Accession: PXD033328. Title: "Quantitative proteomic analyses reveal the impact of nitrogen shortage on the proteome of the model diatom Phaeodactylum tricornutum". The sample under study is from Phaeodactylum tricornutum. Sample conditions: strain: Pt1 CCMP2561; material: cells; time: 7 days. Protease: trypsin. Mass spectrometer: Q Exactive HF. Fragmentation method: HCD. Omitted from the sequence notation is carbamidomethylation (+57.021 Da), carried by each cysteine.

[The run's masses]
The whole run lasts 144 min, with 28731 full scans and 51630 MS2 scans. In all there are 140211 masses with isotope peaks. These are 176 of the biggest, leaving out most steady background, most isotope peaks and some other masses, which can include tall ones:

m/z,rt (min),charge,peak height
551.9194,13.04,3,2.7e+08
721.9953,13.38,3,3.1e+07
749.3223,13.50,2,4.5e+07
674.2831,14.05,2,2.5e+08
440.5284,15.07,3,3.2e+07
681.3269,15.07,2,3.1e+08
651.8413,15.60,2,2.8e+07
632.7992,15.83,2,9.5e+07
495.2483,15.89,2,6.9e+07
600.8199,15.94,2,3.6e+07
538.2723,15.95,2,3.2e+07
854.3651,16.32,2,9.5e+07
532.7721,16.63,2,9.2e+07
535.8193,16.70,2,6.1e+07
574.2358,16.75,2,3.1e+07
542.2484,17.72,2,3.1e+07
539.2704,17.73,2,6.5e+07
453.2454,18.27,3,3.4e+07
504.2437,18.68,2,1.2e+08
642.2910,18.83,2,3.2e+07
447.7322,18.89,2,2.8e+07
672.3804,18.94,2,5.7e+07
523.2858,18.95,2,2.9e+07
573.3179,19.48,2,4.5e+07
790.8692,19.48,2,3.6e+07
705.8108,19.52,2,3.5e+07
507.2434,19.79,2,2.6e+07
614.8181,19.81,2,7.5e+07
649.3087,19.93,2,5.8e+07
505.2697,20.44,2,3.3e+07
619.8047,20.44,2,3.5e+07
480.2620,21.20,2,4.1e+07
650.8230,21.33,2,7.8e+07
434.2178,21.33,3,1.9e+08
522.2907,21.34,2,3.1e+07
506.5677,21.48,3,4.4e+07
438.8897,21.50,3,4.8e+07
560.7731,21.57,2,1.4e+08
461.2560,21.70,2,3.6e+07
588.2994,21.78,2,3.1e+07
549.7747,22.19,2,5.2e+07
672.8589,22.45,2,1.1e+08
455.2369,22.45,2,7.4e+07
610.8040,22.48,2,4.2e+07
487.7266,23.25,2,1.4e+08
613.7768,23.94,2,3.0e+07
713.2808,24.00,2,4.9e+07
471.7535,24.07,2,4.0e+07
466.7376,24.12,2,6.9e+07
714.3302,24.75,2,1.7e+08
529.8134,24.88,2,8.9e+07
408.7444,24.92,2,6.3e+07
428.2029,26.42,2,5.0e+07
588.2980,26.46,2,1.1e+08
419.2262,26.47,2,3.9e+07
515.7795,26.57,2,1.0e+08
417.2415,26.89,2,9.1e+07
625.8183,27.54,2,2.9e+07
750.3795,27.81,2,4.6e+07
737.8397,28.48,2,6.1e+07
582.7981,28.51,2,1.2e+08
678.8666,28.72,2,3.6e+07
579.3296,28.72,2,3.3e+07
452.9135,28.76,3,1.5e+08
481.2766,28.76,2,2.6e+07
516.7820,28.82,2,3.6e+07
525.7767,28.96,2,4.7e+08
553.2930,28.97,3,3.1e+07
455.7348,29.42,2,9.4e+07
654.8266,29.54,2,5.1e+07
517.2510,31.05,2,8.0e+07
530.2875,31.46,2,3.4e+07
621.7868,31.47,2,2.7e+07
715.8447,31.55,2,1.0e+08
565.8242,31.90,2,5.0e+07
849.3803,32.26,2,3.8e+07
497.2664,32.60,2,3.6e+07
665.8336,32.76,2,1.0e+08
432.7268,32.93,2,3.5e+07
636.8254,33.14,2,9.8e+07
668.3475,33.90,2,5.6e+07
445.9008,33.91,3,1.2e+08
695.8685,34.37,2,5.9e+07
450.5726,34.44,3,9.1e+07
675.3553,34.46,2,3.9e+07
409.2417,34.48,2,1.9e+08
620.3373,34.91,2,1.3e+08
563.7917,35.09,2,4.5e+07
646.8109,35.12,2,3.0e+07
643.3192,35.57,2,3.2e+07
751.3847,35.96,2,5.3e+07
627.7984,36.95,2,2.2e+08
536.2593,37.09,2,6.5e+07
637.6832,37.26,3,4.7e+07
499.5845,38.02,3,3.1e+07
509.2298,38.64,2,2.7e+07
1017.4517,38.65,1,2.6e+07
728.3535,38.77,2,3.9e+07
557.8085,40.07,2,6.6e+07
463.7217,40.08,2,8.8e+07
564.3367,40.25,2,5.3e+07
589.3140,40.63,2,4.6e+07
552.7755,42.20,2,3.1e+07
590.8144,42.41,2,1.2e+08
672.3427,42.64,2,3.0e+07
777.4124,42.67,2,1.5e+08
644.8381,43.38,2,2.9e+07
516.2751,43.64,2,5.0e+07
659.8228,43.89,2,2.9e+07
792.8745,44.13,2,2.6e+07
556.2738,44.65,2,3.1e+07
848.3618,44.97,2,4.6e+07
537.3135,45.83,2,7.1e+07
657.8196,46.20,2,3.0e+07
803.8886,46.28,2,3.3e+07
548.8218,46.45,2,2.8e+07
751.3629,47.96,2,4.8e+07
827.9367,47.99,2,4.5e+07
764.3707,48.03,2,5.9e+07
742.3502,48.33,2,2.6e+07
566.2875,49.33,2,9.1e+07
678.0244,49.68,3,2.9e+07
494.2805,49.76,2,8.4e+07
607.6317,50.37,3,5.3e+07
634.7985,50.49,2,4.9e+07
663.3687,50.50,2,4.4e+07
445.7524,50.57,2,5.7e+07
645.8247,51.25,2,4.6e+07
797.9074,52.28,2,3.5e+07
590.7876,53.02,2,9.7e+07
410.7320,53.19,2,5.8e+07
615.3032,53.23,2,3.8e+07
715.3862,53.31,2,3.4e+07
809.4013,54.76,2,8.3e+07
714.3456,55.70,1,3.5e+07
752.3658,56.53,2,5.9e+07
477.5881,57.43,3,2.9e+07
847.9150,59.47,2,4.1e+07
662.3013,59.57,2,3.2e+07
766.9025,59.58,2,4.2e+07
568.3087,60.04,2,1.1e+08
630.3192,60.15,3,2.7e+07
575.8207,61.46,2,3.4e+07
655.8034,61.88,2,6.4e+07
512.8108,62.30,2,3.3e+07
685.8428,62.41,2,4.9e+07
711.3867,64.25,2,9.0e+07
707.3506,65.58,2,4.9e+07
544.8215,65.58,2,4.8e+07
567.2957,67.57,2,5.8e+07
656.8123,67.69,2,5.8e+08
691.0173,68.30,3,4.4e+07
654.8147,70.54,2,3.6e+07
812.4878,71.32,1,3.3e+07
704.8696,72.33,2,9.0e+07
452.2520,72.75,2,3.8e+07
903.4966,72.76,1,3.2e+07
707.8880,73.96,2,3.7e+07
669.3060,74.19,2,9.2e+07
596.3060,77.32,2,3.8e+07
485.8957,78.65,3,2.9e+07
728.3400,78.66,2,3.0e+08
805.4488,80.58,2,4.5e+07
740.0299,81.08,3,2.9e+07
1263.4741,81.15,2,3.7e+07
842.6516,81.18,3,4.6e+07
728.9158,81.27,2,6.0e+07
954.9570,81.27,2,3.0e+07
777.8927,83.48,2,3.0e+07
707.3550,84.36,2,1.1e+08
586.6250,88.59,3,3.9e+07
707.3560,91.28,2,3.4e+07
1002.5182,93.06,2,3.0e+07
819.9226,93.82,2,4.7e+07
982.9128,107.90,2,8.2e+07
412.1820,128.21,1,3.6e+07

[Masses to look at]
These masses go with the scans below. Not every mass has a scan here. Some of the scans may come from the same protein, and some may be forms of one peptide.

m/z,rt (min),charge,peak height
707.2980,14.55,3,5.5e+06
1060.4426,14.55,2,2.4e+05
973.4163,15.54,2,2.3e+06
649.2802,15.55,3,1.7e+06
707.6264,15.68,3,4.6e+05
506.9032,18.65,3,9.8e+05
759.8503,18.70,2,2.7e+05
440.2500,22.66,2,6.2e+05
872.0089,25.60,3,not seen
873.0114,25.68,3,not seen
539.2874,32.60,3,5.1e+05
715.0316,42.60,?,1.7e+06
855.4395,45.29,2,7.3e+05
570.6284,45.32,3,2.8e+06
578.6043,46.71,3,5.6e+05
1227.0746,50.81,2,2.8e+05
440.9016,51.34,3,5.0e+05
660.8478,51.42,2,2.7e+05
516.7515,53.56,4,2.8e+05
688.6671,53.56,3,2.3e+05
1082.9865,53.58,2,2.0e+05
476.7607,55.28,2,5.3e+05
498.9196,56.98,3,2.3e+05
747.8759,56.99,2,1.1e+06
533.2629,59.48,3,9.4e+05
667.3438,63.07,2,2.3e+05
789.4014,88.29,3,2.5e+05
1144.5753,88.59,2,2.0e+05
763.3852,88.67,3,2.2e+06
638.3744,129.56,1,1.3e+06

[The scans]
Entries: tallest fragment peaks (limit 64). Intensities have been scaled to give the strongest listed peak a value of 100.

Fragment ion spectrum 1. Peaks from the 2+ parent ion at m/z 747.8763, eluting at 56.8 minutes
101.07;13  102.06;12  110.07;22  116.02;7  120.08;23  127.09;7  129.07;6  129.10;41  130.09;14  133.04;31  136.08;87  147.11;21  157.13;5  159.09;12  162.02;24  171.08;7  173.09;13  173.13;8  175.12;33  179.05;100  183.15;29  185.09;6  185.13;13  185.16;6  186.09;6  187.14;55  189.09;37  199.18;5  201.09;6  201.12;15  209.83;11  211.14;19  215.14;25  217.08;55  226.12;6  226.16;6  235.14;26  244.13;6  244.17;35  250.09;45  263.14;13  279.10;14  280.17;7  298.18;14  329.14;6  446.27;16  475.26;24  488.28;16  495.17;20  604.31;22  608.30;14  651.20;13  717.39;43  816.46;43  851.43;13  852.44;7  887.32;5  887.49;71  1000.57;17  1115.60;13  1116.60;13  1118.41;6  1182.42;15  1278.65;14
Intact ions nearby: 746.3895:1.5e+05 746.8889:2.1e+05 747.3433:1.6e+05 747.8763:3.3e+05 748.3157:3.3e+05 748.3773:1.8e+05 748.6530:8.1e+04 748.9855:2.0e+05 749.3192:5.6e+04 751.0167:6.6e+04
Labelled peaks:
136.08  imm(Y)
887.49  y8
217.08  b2
816.46  y7
717.39  y6
189.09  a2
175.12  y1
475.26  y4
604.31  y5
495.17  b4
1000.57  y9
1116.60  y10 iso1
101.07  imm(Q)
1115.60  y10
102.06  imm(E)
Shortlist: {"SEYDIAVIETQAR": "99%"}

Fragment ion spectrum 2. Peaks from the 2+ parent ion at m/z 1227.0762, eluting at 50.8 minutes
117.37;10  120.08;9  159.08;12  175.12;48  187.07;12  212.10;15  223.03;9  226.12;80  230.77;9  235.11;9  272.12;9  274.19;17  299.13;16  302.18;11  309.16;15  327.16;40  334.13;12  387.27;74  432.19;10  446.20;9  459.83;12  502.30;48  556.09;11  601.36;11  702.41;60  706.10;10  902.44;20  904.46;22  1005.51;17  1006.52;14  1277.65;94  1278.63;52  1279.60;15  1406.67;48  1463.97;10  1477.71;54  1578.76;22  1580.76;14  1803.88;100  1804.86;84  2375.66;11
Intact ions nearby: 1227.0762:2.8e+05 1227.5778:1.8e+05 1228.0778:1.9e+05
Labelled peaks:
1803.88  y17
226.12  int. PQ
387.27  y3
702.41  y6
1477.71  y14
175.12  y1
502.30  y4
1406.67  y13
327.16  int. PQT
1578.76  y15
904.46  y8
902.44  y17^2
1005.51  y9
274.19  y2
299.13  b4-H2O
309.16  int. PQT-H2O
212.10  b3-H2O
159.08  b2
187.07  int. GE
601.36  y5
120.08  imm(F)
446.20  b5-H2O
235.11  int. SF
Shortlist: {"ASASFGEPQTAEGSQTSDTVDIVR": "99%"}

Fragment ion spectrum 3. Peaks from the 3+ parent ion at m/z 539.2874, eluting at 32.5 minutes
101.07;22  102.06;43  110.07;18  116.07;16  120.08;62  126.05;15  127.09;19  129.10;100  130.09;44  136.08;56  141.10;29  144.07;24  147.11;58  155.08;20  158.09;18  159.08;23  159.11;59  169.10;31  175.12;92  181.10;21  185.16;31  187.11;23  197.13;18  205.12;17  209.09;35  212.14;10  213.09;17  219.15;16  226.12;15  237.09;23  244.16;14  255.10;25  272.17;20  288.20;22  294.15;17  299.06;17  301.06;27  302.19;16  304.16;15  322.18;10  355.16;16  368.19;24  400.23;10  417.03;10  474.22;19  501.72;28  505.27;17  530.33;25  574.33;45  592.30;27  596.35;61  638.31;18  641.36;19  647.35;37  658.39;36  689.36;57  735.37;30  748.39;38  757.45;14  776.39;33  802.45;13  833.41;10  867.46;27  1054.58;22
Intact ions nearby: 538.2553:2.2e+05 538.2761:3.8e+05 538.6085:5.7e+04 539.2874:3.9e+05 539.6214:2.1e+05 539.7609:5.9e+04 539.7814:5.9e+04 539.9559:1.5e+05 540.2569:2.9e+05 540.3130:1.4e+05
Labelled peaks:
175.12  y1
102.06  imm(E)
658.39  y5
530.33  y4
159.08  b2
101.07  imm(Q)
1054.58  y9
288.20  y2
641.36  y5-NH3
158.09  y1-NH3
757.45  y6
Shortlist: {"ASQM[Oxidation]KPAEVQEILR": "99%"}

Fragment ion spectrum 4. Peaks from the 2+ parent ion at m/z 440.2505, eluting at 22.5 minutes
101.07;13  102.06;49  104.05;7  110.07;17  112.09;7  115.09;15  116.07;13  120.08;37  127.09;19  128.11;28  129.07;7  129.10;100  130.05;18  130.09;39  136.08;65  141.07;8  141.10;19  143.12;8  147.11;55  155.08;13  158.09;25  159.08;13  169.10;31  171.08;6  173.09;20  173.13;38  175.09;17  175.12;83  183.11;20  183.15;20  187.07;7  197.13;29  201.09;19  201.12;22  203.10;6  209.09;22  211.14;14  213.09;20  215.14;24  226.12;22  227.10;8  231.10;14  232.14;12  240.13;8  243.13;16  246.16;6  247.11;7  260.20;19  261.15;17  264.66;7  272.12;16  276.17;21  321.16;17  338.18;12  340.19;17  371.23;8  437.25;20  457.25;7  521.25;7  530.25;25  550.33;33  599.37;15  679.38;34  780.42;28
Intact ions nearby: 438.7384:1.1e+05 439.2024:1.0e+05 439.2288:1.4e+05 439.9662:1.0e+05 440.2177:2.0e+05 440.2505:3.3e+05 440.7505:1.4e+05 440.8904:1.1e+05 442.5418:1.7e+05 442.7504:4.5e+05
Labelled peaks:
175.12  y1
136.08  imm(Y)
102.06  imm(E)
173.13  a2
679.38  y5
550.33  y4
780.42  y6
158.09  y1-NH3
201.12  b2
437.25  y3
183.11  b2-H2O
340.19  y5^2
321.16  y2-NH3
338.18  y2
112.09  imm(R-NH3)
Shortlist: {"VTEIVYR": "95%"}

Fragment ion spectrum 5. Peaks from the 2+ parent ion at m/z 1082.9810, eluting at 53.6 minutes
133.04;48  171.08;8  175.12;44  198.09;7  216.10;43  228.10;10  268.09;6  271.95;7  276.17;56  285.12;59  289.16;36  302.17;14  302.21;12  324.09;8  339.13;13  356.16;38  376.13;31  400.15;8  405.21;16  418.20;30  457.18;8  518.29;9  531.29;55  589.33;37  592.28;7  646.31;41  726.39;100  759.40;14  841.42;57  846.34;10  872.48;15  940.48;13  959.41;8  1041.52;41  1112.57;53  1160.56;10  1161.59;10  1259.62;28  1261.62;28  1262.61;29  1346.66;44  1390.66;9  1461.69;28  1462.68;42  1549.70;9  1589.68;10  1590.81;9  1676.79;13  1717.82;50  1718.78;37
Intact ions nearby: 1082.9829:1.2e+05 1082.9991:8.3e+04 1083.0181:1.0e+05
Labelled peaks:
531.29  y4
133.04  imm(C(cam))
175.12  y1
216.10  b2
646.31  y5
1718.78  y14
289.16  y2
376.13  b3
418.20  y3
1261.62  y10
872.48  y7
759.40  y6
1160.56  y9
1390.66  y11
198.09  b2-H2O
Shortlist: {"TNCAPACQ[Deamidated]TCQLIDIENR": "40%", "TNCAPACQTCQLIDIENR via the M+1 peak": "40%", "TNCAPACQTCQ[Deamidated]LIDIENR": "5%"}
A deamidated peptide is hard to tell from a heavier isotope of the unmodified one.

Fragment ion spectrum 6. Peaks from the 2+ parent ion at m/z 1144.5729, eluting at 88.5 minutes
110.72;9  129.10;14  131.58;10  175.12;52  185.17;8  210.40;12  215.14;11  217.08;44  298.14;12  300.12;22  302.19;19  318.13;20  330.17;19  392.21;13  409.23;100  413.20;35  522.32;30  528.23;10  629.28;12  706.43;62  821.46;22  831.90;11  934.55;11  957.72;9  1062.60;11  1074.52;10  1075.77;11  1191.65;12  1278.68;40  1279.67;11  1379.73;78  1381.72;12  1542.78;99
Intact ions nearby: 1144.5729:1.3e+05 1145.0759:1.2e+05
Labelled peaks:
409.23  y3
1542.78  y13
1379.73  y12
706.43  y6
175.12  y1
217.08  b2
1278.68  y11
413.20  b4-H2O
522.32  y4
300.12  b3-H2O
821.46  y7
318.13  b3
330.17  int. TLD
392.21  y3-NH3
1191.65  y10
629.28  b6-H2O
1062.60  y9
934.55  y8
215.14  int. TL
528.23  b5-H2O
Shortlist: {"SETLDTVYTSEQIDALLPHR": "99%"}

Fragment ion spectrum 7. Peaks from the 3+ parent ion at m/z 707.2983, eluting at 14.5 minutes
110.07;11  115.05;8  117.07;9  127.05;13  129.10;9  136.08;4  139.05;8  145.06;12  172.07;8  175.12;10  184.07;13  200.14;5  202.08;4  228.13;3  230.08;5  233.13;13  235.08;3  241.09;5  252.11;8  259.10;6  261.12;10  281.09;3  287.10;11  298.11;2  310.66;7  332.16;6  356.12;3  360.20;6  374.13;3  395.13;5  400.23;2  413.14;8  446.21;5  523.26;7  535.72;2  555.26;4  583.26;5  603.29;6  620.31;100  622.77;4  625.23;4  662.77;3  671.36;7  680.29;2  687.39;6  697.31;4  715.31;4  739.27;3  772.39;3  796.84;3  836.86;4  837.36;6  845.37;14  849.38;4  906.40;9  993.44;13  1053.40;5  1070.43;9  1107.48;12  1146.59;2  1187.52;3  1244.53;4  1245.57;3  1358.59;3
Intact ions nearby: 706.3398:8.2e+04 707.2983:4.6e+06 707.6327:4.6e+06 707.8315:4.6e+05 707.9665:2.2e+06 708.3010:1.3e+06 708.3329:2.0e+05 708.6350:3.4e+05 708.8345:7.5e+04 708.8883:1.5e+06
Labelled peaks:
620.31  y5
845.37  y16^2
233.13  int. PY-CO
184.07  b3-H2O
127.05  b2-H2O
993.44  y10
145.06  b2
1107.48  y11
110.07  imm(H)
287.10  int. GGGD
261.12  int. PY
175.12  y1
117.07  a2
906.40  y9
172.07  int. GGG
252.11  int. NH
413.14  b6-H2O
115.05  int. GG
523.26  y4
310.66  y5^2
332.16  int. PYA
259.10  b4
837.36  y16-NH3^2 iso1
603.29  y5-NH3
360.20  y3
583.26  int. PYANH
230.08  int. GGD
446.21  int. PYAN
241.09  b4-H2O
836.86  y16-NH3^2
1244.53  y12
697.31  int. PYANHN
715.31  y14^2
136.08  imm(Y)
202.08  b3
622.77  y12^2
849.38  y8
796.84  y15^2
1358.59  y13
298.11  b5-H2O
Shortlist: {"GSGGGDPYANHNSGGGDPYANR": "99%"}

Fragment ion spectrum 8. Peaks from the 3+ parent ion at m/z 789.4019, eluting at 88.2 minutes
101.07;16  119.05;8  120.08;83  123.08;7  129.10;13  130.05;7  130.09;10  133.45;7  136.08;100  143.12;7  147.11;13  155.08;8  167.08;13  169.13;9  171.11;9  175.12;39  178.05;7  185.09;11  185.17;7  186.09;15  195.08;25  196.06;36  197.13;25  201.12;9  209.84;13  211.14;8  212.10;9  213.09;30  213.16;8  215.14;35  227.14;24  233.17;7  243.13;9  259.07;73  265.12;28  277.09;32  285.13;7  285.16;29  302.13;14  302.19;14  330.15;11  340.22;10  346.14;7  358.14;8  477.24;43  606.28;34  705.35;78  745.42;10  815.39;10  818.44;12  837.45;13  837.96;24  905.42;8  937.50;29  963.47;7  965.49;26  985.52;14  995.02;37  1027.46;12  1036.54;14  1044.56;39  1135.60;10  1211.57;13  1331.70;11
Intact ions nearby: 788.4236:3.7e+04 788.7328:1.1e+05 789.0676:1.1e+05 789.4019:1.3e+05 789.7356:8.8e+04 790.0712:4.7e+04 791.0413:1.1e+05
Labelled peaks:
120.08  imm(F)
705.35  y7
259.07  b2-H2O
477.24  y5
175.12  y1
1044.56  y20^2
995.02  y19^2
606.28  y6
277.09  b2
213.09  b2-CH4SO
937.50  y18^2
965.49  y9
197.13  int. PV
837.96  y16^2 iso1
1036.54  y10
302.13  int. VDS
1211.57  b11-H2O
837.45  y16^2
818.44  y8
1135.60  y11
201.12  int. SL
169.13  int. PV-CO
171.11  int. VA
213.16  int. IV
358.14  b3-H2O
185.17  int. IV-CO
143.12  int. VA-CO
Shortlist: {"EM[Oxidation]VDSLADRPVVAFIVEGSSAR via the M+2 peak": "99%"}

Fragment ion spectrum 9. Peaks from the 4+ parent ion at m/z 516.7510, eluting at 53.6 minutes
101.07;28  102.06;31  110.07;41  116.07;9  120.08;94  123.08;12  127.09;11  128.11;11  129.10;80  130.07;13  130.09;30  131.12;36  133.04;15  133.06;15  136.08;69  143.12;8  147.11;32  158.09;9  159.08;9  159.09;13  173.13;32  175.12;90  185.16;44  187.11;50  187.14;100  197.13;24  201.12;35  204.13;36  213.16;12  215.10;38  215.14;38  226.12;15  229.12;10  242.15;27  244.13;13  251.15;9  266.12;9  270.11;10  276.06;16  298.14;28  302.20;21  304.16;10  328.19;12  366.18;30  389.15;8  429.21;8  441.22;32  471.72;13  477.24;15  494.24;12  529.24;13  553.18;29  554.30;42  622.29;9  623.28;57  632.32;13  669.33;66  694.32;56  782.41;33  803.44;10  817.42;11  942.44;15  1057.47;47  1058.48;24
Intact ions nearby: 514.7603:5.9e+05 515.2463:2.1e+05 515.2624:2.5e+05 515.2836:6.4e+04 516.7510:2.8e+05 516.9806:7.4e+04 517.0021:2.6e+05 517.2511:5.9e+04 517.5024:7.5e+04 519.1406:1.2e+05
Labelled peaks:
175.12  y1
669.33  y5
623.28  b5
694.32  b6
1057.47  y8
554.30  y4
110.07  imm(H)
201.12  a2
782.41  y6
441.22  y3
102.06  imm(E)
366.18  b3
101.07  imm(Q)
942.44  y7
133.04  imm(C(cam))
529.24  y8^2
471.72  y7^2
494.24  b4
229.12  b2
304.16  y2
158.09  y1-NH3
389.15  int. IDC
Shortlist: {"DIHQEAVTIDCIDLHER": "99%"}

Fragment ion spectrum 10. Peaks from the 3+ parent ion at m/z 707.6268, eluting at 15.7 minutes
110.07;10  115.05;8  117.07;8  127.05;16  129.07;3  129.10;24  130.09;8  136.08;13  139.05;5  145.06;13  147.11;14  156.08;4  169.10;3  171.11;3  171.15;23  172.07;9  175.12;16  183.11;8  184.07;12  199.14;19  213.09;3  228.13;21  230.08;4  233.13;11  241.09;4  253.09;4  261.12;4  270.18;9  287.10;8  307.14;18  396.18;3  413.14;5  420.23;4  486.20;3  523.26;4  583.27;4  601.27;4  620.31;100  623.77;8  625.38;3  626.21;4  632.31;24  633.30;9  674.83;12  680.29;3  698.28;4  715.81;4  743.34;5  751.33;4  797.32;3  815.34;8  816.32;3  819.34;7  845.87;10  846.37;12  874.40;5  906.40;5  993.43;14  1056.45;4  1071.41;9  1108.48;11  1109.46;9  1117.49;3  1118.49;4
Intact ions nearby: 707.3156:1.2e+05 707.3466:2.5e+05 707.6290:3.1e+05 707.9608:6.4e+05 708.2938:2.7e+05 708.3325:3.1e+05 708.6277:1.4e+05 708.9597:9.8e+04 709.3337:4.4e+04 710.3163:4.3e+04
Relative to scan 7, the neutral mass is about 0.99 Da heavier. Shared peaks include that scan's b2, y1, y4, y5, y9 and y10. Moved by the same mass, divided by the ion's charge: that scan's y11 to 1108.48, y14^2 to 715.81, y16^2 to 845.87.
Labelled peaks:
620.31  y5
127.05  b2-H2O
175.12  y1
993.43  y10
145.06  b2
136.08  imm(Y)
184.07  b3-H2O
846.37  y16^2 iso1
1108.48  y11
845.87  y16^2
110.07  imm(H)
172.07  int. GGG
287.10  int. GGGD
117.07  a2
413.14  b6-H2O
906.40  y9
715.81  y14^2
523.26  y4
230.08  int. GGD
241.09  b4-H2O
680.29  y13^2
Shortlist: {"GSGGGDPYANHN[Deamidated]SGGGDPYANR": "80%", "GSGGGDPYAN[Deamidated]HNSGGGDPYANR": "5%"}
Localization is not certain.

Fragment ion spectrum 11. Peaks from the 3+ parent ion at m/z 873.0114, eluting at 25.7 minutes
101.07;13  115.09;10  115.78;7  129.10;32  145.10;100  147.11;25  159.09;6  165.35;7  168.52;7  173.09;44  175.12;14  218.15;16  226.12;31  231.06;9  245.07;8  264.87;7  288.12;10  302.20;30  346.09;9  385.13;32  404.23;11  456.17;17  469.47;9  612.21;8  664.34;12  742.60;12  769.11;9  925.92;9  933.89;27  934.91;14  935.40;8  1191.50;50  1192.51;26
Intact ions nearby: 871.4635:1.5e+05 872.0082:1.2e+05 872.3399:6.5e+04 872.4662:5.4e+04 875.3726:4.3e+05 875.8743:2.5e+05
Labelled peaks:
145.10  a2
173.09  b2
385.13  b4-H2O
129.10  y1-H2O
226.12  int. PQ
933.89  y15^2
147.11  y1
456.17  int. DDPQ
218.15  y2
101.07  imm(Q)
664.34  y5
404.23  y3
288.12  b3
231.06  int. DD
346.09  int. DDD
159.09  imm(W)
Shortlist: {"TADDDDDPQCQDGDKNCPYWAK via the M+3 peak": "90%"}

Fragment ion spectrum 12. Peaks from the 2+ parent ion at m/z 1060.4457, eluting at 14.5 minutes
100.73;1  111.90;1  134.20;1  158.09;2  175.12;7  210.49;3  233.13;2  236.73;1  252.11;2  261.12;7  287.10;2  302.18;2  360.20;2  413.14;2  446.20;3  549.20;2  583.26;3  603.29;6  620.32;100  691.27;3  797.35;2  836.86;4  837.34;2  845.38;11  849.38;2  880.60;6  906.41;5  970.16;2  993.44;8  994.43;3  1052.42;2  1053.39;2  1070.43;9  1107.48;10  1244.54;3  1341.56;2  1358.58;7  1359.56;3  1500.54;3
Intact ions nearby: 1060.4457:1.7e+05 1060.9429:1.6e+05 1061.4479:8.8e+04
The same neutral mass as scan 7, in a different charge state and at about the same time. The peaks in common include scan 7's y5, y8, y9, y10, y11, y12, y13 and y16^2.
Labelled peaks:
620.32  y5
845.38  y16^2
1107.48  y11
993.44  y10
175.12  y1
1358.58  y13
261.12  int. PY
603.29  y5-NH3
906.41  y9
836.86  y16-NH3^2
446.20  int. PYAN
1244.54  y12
583.26  int. PYANH
691.27  b8
233.13  int. PY-CO
287.10  int. GGGD
1341.56  y13-NH3
413.14  b6-H2O
252.11  int. NH
360.20  y3
849.38  y8
158.09  y1-NH3
Shortlist: {"GSGGGDPYANHNSGGGDPYANR": "99%"}

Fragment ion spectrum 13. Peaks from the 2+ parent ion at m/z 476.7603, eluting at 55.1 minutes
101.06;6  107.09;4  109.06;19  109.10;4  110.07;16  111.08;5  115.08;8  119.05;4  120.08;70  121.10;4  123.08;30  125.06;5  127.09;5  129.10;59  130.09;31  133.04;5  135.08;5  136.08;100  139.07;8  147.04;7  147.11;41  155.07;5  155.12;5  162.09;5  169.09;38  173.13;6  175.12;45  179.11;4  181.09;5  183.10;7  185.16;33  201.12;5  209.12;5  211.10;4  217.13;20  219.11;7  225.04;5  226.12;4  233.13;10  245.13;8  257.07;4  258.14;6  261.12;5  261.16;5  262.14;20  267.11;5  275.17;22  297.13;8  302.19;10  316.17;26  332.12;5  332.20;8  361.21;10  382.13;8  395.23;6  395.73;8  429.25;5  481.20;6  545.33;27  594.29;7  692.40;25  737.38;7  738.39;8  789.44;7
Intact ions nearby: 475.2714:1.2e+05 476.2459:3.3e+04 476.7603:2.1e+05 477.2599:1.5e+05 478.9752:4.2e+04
Labelled peaks:
136.08  imm(Y)
120.08  imm(F)
129.10  y1-H2O
147.11  y1
130.09  y1-NH3
545.33  y5
316.17  int. PFA
692.40  y6
262.14  y2
361.21  y3
233.13  a2
332.20  int. FAL
789.44  y7
395.23  y7^2
261.12  b2
Shortlist: {"YPFALVDK": "99%"}

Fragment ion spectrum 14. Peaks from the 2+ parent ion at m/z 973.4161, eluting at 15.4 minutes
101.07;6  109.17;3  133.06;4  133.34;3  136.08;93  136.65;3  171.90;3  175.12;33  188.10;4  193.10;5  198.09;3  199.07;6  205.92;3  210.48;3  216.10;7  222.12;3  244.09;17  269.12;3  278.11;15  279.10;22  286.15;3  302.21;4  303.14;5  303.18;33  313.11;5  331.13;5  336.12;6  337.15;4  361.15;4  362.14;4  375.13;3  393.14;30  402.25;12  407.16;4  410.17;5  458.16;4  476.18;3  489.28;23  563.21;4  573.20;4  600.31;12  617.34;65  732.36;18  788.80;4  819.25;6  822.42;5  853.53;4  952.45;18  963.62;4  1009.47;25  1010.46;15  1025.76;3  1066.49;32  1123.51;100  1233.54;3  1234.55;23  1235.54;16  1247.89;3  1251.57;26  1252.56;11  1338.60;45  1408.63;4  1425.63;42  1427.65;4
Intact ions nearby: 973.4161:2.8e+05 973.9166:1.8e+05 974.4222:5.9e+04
Labelled peaks:
1123.51  y11
136.08  imm(Y)
617.34  y5
1338.60  y13
1425.63  y14
175.12  y1
303.18  y2
1066.49  y10
393.14  b4
1251.57  y12
1009.47  y9
1234.55  y12-NH3
489.28  y4
279.10  int. YD
732.36  y6
952.45  y8
244.09  int. DQ
278.11  b3
402.25  y3
600.31  y5-NH3
216.10  int. QS
336.12  int. GYD
101.07  imm(Q)
313.11  int. DQS-H2O
331.13  int. DQS
407.16  int. YDQ
188.10  int. QS-CO
286.15  y2-NH3
375.13  b4-H2O
198.09  int. QS-H2O
Shortlist: {"GGYDQSSQGGGGYDQSVQR": "99%"}

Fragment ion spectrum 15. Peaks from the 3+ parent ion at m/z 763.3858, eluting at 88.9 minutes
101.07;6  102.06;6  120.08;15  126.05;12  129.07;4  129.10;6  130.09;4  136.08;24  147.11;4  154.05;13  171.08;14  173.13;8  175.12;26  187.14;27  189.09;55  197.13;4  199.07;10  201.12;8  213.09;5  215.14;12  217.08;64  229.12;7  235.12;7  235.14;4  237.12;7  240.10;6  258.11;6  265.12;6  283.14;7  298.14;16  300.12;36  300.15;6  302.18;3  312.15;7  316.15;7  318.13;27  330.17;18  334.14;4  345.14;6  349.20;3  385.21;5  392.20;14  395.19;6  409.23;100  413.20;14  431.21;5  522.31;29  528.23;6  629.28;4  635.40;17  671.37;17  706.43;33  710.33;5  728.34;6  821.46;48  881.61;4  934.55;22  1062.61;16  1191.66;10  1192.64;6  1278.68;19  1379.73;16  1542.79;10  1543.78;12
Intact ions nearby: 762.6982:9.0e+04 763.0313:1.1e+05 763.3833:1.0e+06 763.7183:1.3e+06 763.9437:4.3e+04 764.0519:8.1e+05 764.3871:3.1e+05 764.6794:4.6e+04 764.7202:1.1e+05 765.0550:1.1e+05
Same neutral mass as scan 6, at another charge and at about the same time. The peaks in common include scan 6's y6, y7, y8, y9, y10, y11, y12 and y13.
Labelled peaks:
409.23  y3
217.08  b2
189.09  a2
821.46  y7
300.12  b3-H2O
706.43  y6
522.31  y4
187.14  int. TL-CO
318.13  b3
175.12  y1
136.08  imm(Y)
934.55  y8
1278.68  y11
330.17  int. TLD
635.40  y5
298.14  int. DTV-H2O
1379.73  y12
1062.61  y9
392.20  y3-NH3
413.20  b4-H2O
215.14  int. TL
1191.66  y10
1542.79  y13
199.07  b2-H2O
201.12  int. TV
173.13  int. TV-CO
235.12  int. PH
316.15  int. DTV
312.15  int. TLD-H2O
237.12  int. YT-CO
229.12  int. LD
345.14  int. SEQ
101.07  imm(Q)
102.06  imm(E)
258.11  int. EQ
240.10  int. EQ-H2O
265.12  int. YT
300.15  int. IDA
528.23  b5-H2O
728.34  b7-H2O
431.21  b4
629.28  b6-H2O
197.13  int. TL-H2O
Shortlist: {"SETLDTVYTSEQIDALLPHR": "99%"}

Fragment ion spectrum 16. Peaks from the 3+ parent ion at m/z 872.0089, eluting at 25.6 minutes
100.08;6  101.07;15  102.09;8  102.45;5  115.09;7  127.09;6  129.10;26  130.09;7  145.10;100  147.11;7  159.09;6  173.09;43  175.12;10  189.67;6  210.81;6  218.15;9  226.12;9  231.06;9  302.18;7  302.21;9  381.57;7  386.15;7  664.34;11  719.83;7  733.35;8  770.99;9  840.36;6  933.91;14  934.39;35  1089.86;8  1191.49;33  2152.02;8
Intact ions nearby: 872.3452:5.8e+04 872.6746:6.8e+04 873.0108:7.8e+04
Labelled peaks:
145.10  a2
173.09  b2
129.10  y1-H2O
101.07  imm(Q)
933.91  y15^2
664.34  y5
226.12  int. PQ
218.15  y2
231.06  int. DD
130.09  y1-NH3
147.11  y1
386.15  int. PQC
159.09  imm(W)
Shortlist: {"TADDDDDPQCQDGDKNCPYWAK": "60%", "something unlisted": "40%"}

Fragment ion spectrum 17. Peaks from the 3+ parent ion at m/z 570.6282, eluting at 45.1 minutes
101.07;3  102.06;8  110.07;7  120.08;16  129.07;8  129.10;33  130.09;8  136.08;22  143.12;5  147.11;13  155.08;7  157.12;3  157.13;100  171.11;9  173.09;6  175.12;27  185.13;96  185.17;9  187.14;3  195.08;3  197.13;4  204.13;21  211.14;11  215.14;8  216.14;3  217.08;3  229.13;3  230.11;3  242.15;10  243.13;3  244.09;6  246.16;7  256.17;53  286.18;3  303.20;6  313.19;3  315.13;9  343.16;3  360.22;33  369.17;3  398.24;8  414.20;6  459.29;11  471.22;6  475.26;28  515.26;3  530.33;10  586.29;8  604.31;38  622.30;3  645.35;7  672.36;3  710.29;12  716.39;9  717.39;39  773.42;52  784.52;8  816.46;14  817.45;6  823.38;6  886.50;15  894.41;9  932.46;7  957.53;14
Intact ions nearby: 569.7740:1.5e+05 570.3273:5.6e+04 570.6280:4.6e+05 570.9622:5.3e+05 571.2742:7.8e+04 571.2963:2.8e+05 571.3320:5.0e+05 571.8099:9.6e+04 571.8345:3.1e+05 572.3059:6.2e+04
Against scan 1, this peptide measures about 215.12 Da heavier. The peaks in common include that scan's y1, y4, y5, y6 and y7. Moved by the same mass: scan 1's b4 to 710.29 (b6 here).
Labelled peaks:
717.39  y6
604.31  y5
475.26  y4
175.12  y1
136.08  imm(Y)
816.46  y7
710.29  b6
894.41  b8
586.29  y5-H2O
102.06  imm(E)
246.16  y2
414.20  b4-H2O
823.38  b7
101.07  imm(Q)
216.14  b2
229.13  y2-NH3
Shortlist: {"SKSEYDIAVIETQAR": "99%"}

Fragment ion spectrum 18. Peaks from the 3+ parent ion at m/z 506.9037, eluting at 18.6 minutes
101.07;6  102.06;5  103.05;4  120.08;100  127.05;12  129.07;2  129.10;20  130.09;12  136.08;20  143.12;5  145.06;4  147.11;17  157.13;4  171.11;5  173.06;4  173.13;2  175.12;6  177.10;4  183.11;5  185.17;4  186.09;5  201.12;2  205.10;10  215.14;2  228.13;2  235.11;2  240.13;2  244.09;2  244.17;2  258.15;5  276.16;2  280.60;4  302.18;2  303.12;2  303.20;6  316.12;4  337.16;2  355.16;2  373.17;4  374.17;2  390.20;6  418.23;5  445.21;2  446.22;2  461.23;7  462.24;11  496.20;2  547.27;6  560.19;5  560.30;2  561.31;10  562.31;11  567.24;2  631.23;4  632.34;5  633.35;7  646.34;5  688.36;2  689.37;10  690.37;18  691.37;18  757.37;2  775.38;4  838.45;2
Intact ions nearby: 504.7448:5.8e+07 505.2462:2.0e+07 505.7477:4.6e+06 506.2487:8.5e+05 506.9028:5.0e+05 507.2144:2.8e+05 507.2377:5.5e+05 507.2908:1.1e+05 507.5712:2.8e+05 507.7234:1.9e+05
Labelled peaks:
129.10  y1-H2O
147.11  y1
130.09  y1-NH3
303.20  y3
101.07  imm(Q)
547.27  y5
102.06  imm(E)
646.34  y6
560.19  b4
418.23  y4
775.38  y7
631.23  b5
280.60  b4^2
316.12  b5^2
757.37  y7-H2O
496.20  b4-CH4SO
567.24  b5-CH4SO
Shortlist: {"M[Oxidation]M[Oxidation]HQALEVEDGVK": "99%"}

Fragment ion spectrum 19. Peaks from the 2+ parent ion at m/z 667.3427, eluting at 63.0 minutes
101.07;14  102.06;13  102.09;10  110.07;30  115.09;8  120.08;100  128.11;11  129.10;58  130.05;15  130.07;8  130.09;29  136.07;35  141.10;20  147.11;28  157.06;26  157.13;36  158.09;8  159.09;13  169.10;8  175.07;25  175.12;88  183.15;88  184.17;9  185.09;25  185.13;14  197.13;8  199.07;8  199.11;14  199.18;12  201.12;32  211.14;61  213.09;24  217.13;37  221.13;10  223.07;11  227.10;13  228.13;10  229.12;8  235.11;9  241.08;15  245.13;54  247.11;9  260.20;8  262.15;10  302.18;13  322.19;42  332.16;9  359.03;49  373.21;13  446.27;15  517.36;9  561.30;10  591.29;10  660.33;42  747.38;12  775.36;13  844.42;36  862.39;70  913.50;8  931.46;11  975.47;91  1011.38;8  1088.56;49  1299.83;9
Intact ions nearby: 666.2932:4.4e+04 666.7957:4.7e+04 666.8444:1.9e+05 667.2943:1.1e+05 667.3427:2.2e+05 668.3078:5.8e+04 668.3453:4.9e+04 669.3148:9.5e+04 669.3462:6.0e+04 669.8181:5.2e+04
Labelled peaks:
120.08  imm(F)
975.47  y8
175.12  y1
862.39  y7
245.13  b2
1088.56  y9
660.33  y5
217.13  a2
102.06  imm(E)
775.36  y6
158.09  y1-NH3
Shortlist: {"FPIISDENLER via the M+1 peak": "99%"}

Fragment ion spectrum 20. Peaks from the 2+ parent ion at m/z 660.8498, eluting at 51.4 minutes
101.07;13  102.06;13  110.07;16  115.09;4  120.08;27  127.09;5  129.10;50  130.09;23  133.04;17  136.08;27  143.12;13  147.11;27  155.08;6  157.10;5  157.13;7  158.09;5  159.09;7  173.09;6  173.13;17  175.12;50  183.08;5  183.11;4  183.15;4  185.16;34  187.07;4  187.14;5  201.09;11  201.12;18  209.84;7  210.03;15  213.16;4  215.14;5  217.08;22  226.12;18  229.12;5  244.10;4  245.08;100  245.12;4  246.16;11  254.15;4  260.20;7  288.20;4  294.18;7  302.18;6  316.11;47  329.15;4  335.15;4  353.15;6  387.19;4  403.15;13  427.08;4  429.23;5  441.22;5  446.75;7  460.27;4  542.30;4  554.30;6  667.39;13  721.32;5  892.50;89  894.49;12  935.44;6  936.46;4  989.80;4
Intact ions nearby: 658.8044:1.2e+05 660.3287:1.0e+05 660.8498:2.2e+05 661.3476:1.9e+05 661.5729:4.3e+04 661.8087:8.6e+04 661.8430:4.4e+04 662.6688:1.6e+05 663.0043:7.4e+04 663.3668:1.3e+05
Labelled peaks:
245.08  b2
892.50  y7
175.12  y1
316.11  b3
217.08  a2
226.12  int. PQ
110.07  imm(H)
102.06  imm(E)
667.39  y5
101.07  imm(Q)
201.09  int. EA
446.75  y7^2
173.09  int. EA-CO
554.30  y4
441.22  y3
183.08  int. EA-H2O
158.09  y1-NH3
Shortlist: {"DEALPQLLHER": "99%"}

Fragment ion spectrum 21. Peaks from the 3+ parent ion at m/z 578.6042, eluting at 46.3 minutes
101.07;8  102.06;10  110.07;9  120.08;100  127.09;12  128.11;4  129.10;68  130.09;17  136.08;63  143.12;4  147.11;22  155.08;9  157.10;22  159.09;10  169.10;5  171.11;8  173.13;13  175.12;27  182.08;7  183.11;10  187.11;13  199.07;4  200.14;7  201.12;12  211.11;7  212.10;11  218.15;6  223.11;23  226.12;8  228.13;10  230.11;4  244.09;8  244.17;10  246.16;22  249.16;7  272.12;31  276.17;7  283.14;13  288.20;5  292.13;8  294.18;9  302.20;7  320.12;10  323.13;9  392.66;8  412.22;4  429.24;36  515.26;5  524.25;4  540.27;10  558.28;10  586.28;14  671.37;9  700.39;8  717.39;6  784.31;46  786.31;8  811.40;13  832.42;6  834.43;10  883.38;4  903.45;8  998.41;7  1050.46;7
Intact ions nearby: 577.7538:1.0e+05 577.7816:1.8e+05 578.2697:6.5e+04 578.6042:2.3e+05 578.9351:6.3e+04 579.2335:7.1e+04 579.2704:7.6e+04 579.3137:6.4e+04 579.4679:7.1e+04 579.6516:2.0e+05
Labelled peaks:
136.08  imm(Y)
175.12  y1
246.16  y2
586.28  b6
283.14  b3-H2O
159.09  imm(W)
558.28  a6
102.06  imm(E)
1050.46  y9
169.10  b2-NH3
524.25  y4
Shortlist: {"KGDDGLPPGGEWYDAR via the M+1 peak": "60%", "something unlisted": "40%"}

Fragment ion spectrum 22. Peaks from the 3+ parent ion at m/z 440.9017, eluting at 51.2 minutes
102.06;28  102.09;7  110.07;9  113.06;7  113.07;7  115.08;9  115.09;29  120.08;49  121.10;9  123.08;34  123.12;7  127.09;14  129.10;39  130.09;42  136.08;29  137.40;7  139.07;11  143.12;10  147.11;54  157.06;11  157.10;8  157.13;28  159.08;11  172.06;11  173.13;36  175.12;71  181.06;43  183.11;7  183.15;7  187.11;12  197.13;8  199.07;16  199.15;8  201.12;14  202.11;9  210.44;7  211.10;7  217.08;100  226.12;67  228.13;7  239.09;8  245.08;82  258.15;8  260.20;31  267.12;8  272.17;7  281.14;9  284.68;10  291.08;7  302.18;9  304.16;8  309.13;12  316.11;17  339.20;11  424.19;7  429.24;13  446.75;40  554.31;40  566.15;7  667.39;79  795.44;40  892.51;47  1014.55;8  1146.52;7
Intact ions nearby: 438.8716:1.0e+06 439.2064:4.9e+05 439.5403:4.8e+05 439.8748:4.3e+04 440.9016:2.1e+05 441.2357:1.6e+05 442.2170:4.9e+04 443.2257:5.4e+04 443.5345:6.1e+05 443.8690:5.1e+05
The same neutral mass as scan 20, in a different charge state and at about the same time. Recurring here: scan 20's b2, b3, y1, y4, y5, y7 and y7^2.
Labelled peaks:
217.08  a2
245.08  b2
667.39  y5
175.12  y1
892.51  y7
446.75  y7^2
554.31  y4
795.44  y6
102.06  imm(E)
316.11  b3
339.20  int. LPQ
110.07  imm(H)
304.16  y2
424.19  y3-NH3
Shortlist: {"DEALPQLLHER": "99%"}

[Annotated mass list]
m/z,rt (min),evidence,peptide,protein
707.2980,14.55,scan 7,GSGGGDPYANHNSGGGDPYANR,ATP-dependent RNA helicase (B7FR43)
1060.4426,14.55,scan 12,GSGGGDPYANHNSGGGDPYANR,ATP-dependent RNA helicase (B7FR43)
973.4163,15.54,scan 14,GGYDQSSQGGGGYDQSVQR,ATP-dependent RNA helicase (B7FR43)
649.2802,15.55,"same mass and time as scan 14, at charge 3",GGYDQSSQGGGGYDQSVQR,ATP-dependent RNA helicase (B7FR43)
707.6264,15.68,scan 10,GSGGGDPYANHN[Deamidated]SGGGDPYANR (site uncertain),ATP-dependent RNA helicase (B7FR43)
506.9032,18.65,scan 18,M[Oxidation]M[Oxidation]HQALEVEDGVK,Procollagen-proline 4-dioxygenase (B7GAW7)
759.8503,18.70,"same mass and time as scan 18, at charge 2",M[Oxidation]M[Oxidation]HQALEVEDGVK,Procollagen-proline 4-dioxygenase (B7GAW7)
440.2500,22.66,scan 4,VTEIVYR,Uncharacterized protein (B7FP48)
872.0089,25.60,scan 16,TADDDDDPQCQDGDKNCPYWAK (uncertain),"Procollagen-proline 4-dioxygenase (B7GAW7), if the peptide is right"
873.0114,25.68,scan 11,TADDDDDPQCQDGDKNCPYWAK via the M+3 peak,Procollagen-proline 4-dioxygenase (B7GAW7)
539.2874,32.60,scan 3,ASQM[Oxidation]KPAEVQEILR,Procollagen-proline 4-dioxygenase (B7GAW7)
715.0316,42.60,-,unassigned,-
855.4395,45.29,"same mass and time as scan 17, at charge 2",SKSEYDIAVIETQAR,ATP-dependent RNA helicase (B7FR43)
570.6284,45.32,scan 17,SKSEYDIAVIETQAR,ATP-dependent RNA helicase (B7FR43)
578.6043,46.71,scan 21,KGDDGLPPGGEWYDAR via the M+1 peak (uncertain),"ATP-dependent RNA helicase (B7FR43), if the peptide is right"
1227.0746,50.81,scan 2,ASASFGEPQTAEGSQTSDTVDIVR,Procollagen-proline 4-dioxygenase (B7GAW7)
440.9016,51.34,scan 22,DEALPQLLHER,Procollagen-proline 4-dioxygenase (B7GAW7)
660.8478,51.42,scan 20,DEALPQLLHER,Procollagen-proline 4-dioxygenase (B7GAW7)
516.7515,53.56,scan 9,DIHQEAVTIDCIDLHER,Procollagen-proline 4-dioxygenase (B7GAW7)
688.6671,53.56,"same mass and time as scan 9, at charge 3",DIHQEAVTIDCIDLHER,Procollagen-proline 4-dioxygenase (B7GAW7)
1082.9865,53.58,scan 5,TNCAPACQ[Deamidated]TCQLIDIENR (uncertain),Procollagen-proline 4-dioxygenase (B7GAW7)
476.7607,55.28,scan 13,YPFALVDK,3-hydroxyacyl-[acyl-carrier-protein] dehydratase (A0A8J9SHF7)
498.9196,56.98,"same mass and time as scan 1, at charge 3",SEYDIAVIETQAR,ATP-dependent RNA helicase (B7FR43)
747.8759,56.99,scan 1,SEYDIAVIETQAR,ATP-dependent RNA helicase (B7FR43)
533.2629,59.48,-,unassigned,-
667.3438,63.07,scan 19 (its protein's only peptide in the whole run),FPIISDENLER via the M+1 peak,Aspartyl/asparaginy/proline hydroxylase domain-containing protein (B5Y5G0) (rests on one peptide)
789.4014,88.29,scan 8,EM[Oxidation]VDSLADRPVVAFIVEGSSAR via the M+2 peak,ATP-dependent RNA helicase (B7FR43)
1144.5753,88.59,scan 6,SETLDTVYTSEQIDALLPHR,3-hydroxyacyl-[acyl-carrier-protein] dehydratase (A0A8J9SHF7)
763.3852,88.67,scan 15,SETLDTVYTSEQIDALLPHR,3-hydroxyacyl-[acyl-carrier-protein] dehydratase (A0A8J9SHF7)
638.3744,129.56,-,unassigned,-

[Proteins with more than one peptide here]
- Scans 1, 7, 8, 10, 12, 14 and 17: 5 peptides of ATP-dependent RNA helicase (PHATRDRAFT_43245, B7FR43). These scans cover residues 390-411, 504-518, 638-659 and 674-692 of its 1392 residues. Scan 21 may belong here too.
- Scans 2, 3, 5, 9, 11, 18, 20 and 22: 7 peptides of Procollagen-proline 4-dioxygenase (PHATRDRAFT_49523, B7GAW7). These scans cover residues 85-101, 152-173, 206-243, 290-307, 446-456 and 551-563 of its 584 residues. Scan 16 may belong here too.
- Scans 6, 13 and 15: 2 peptides of 3-hydroxyacyl-[acyl-carrier-protein] dehydratase (PTTT1_LOCUS49692, A0A8J9SHF7). These scans cover residues 47-74 of its 197 residues.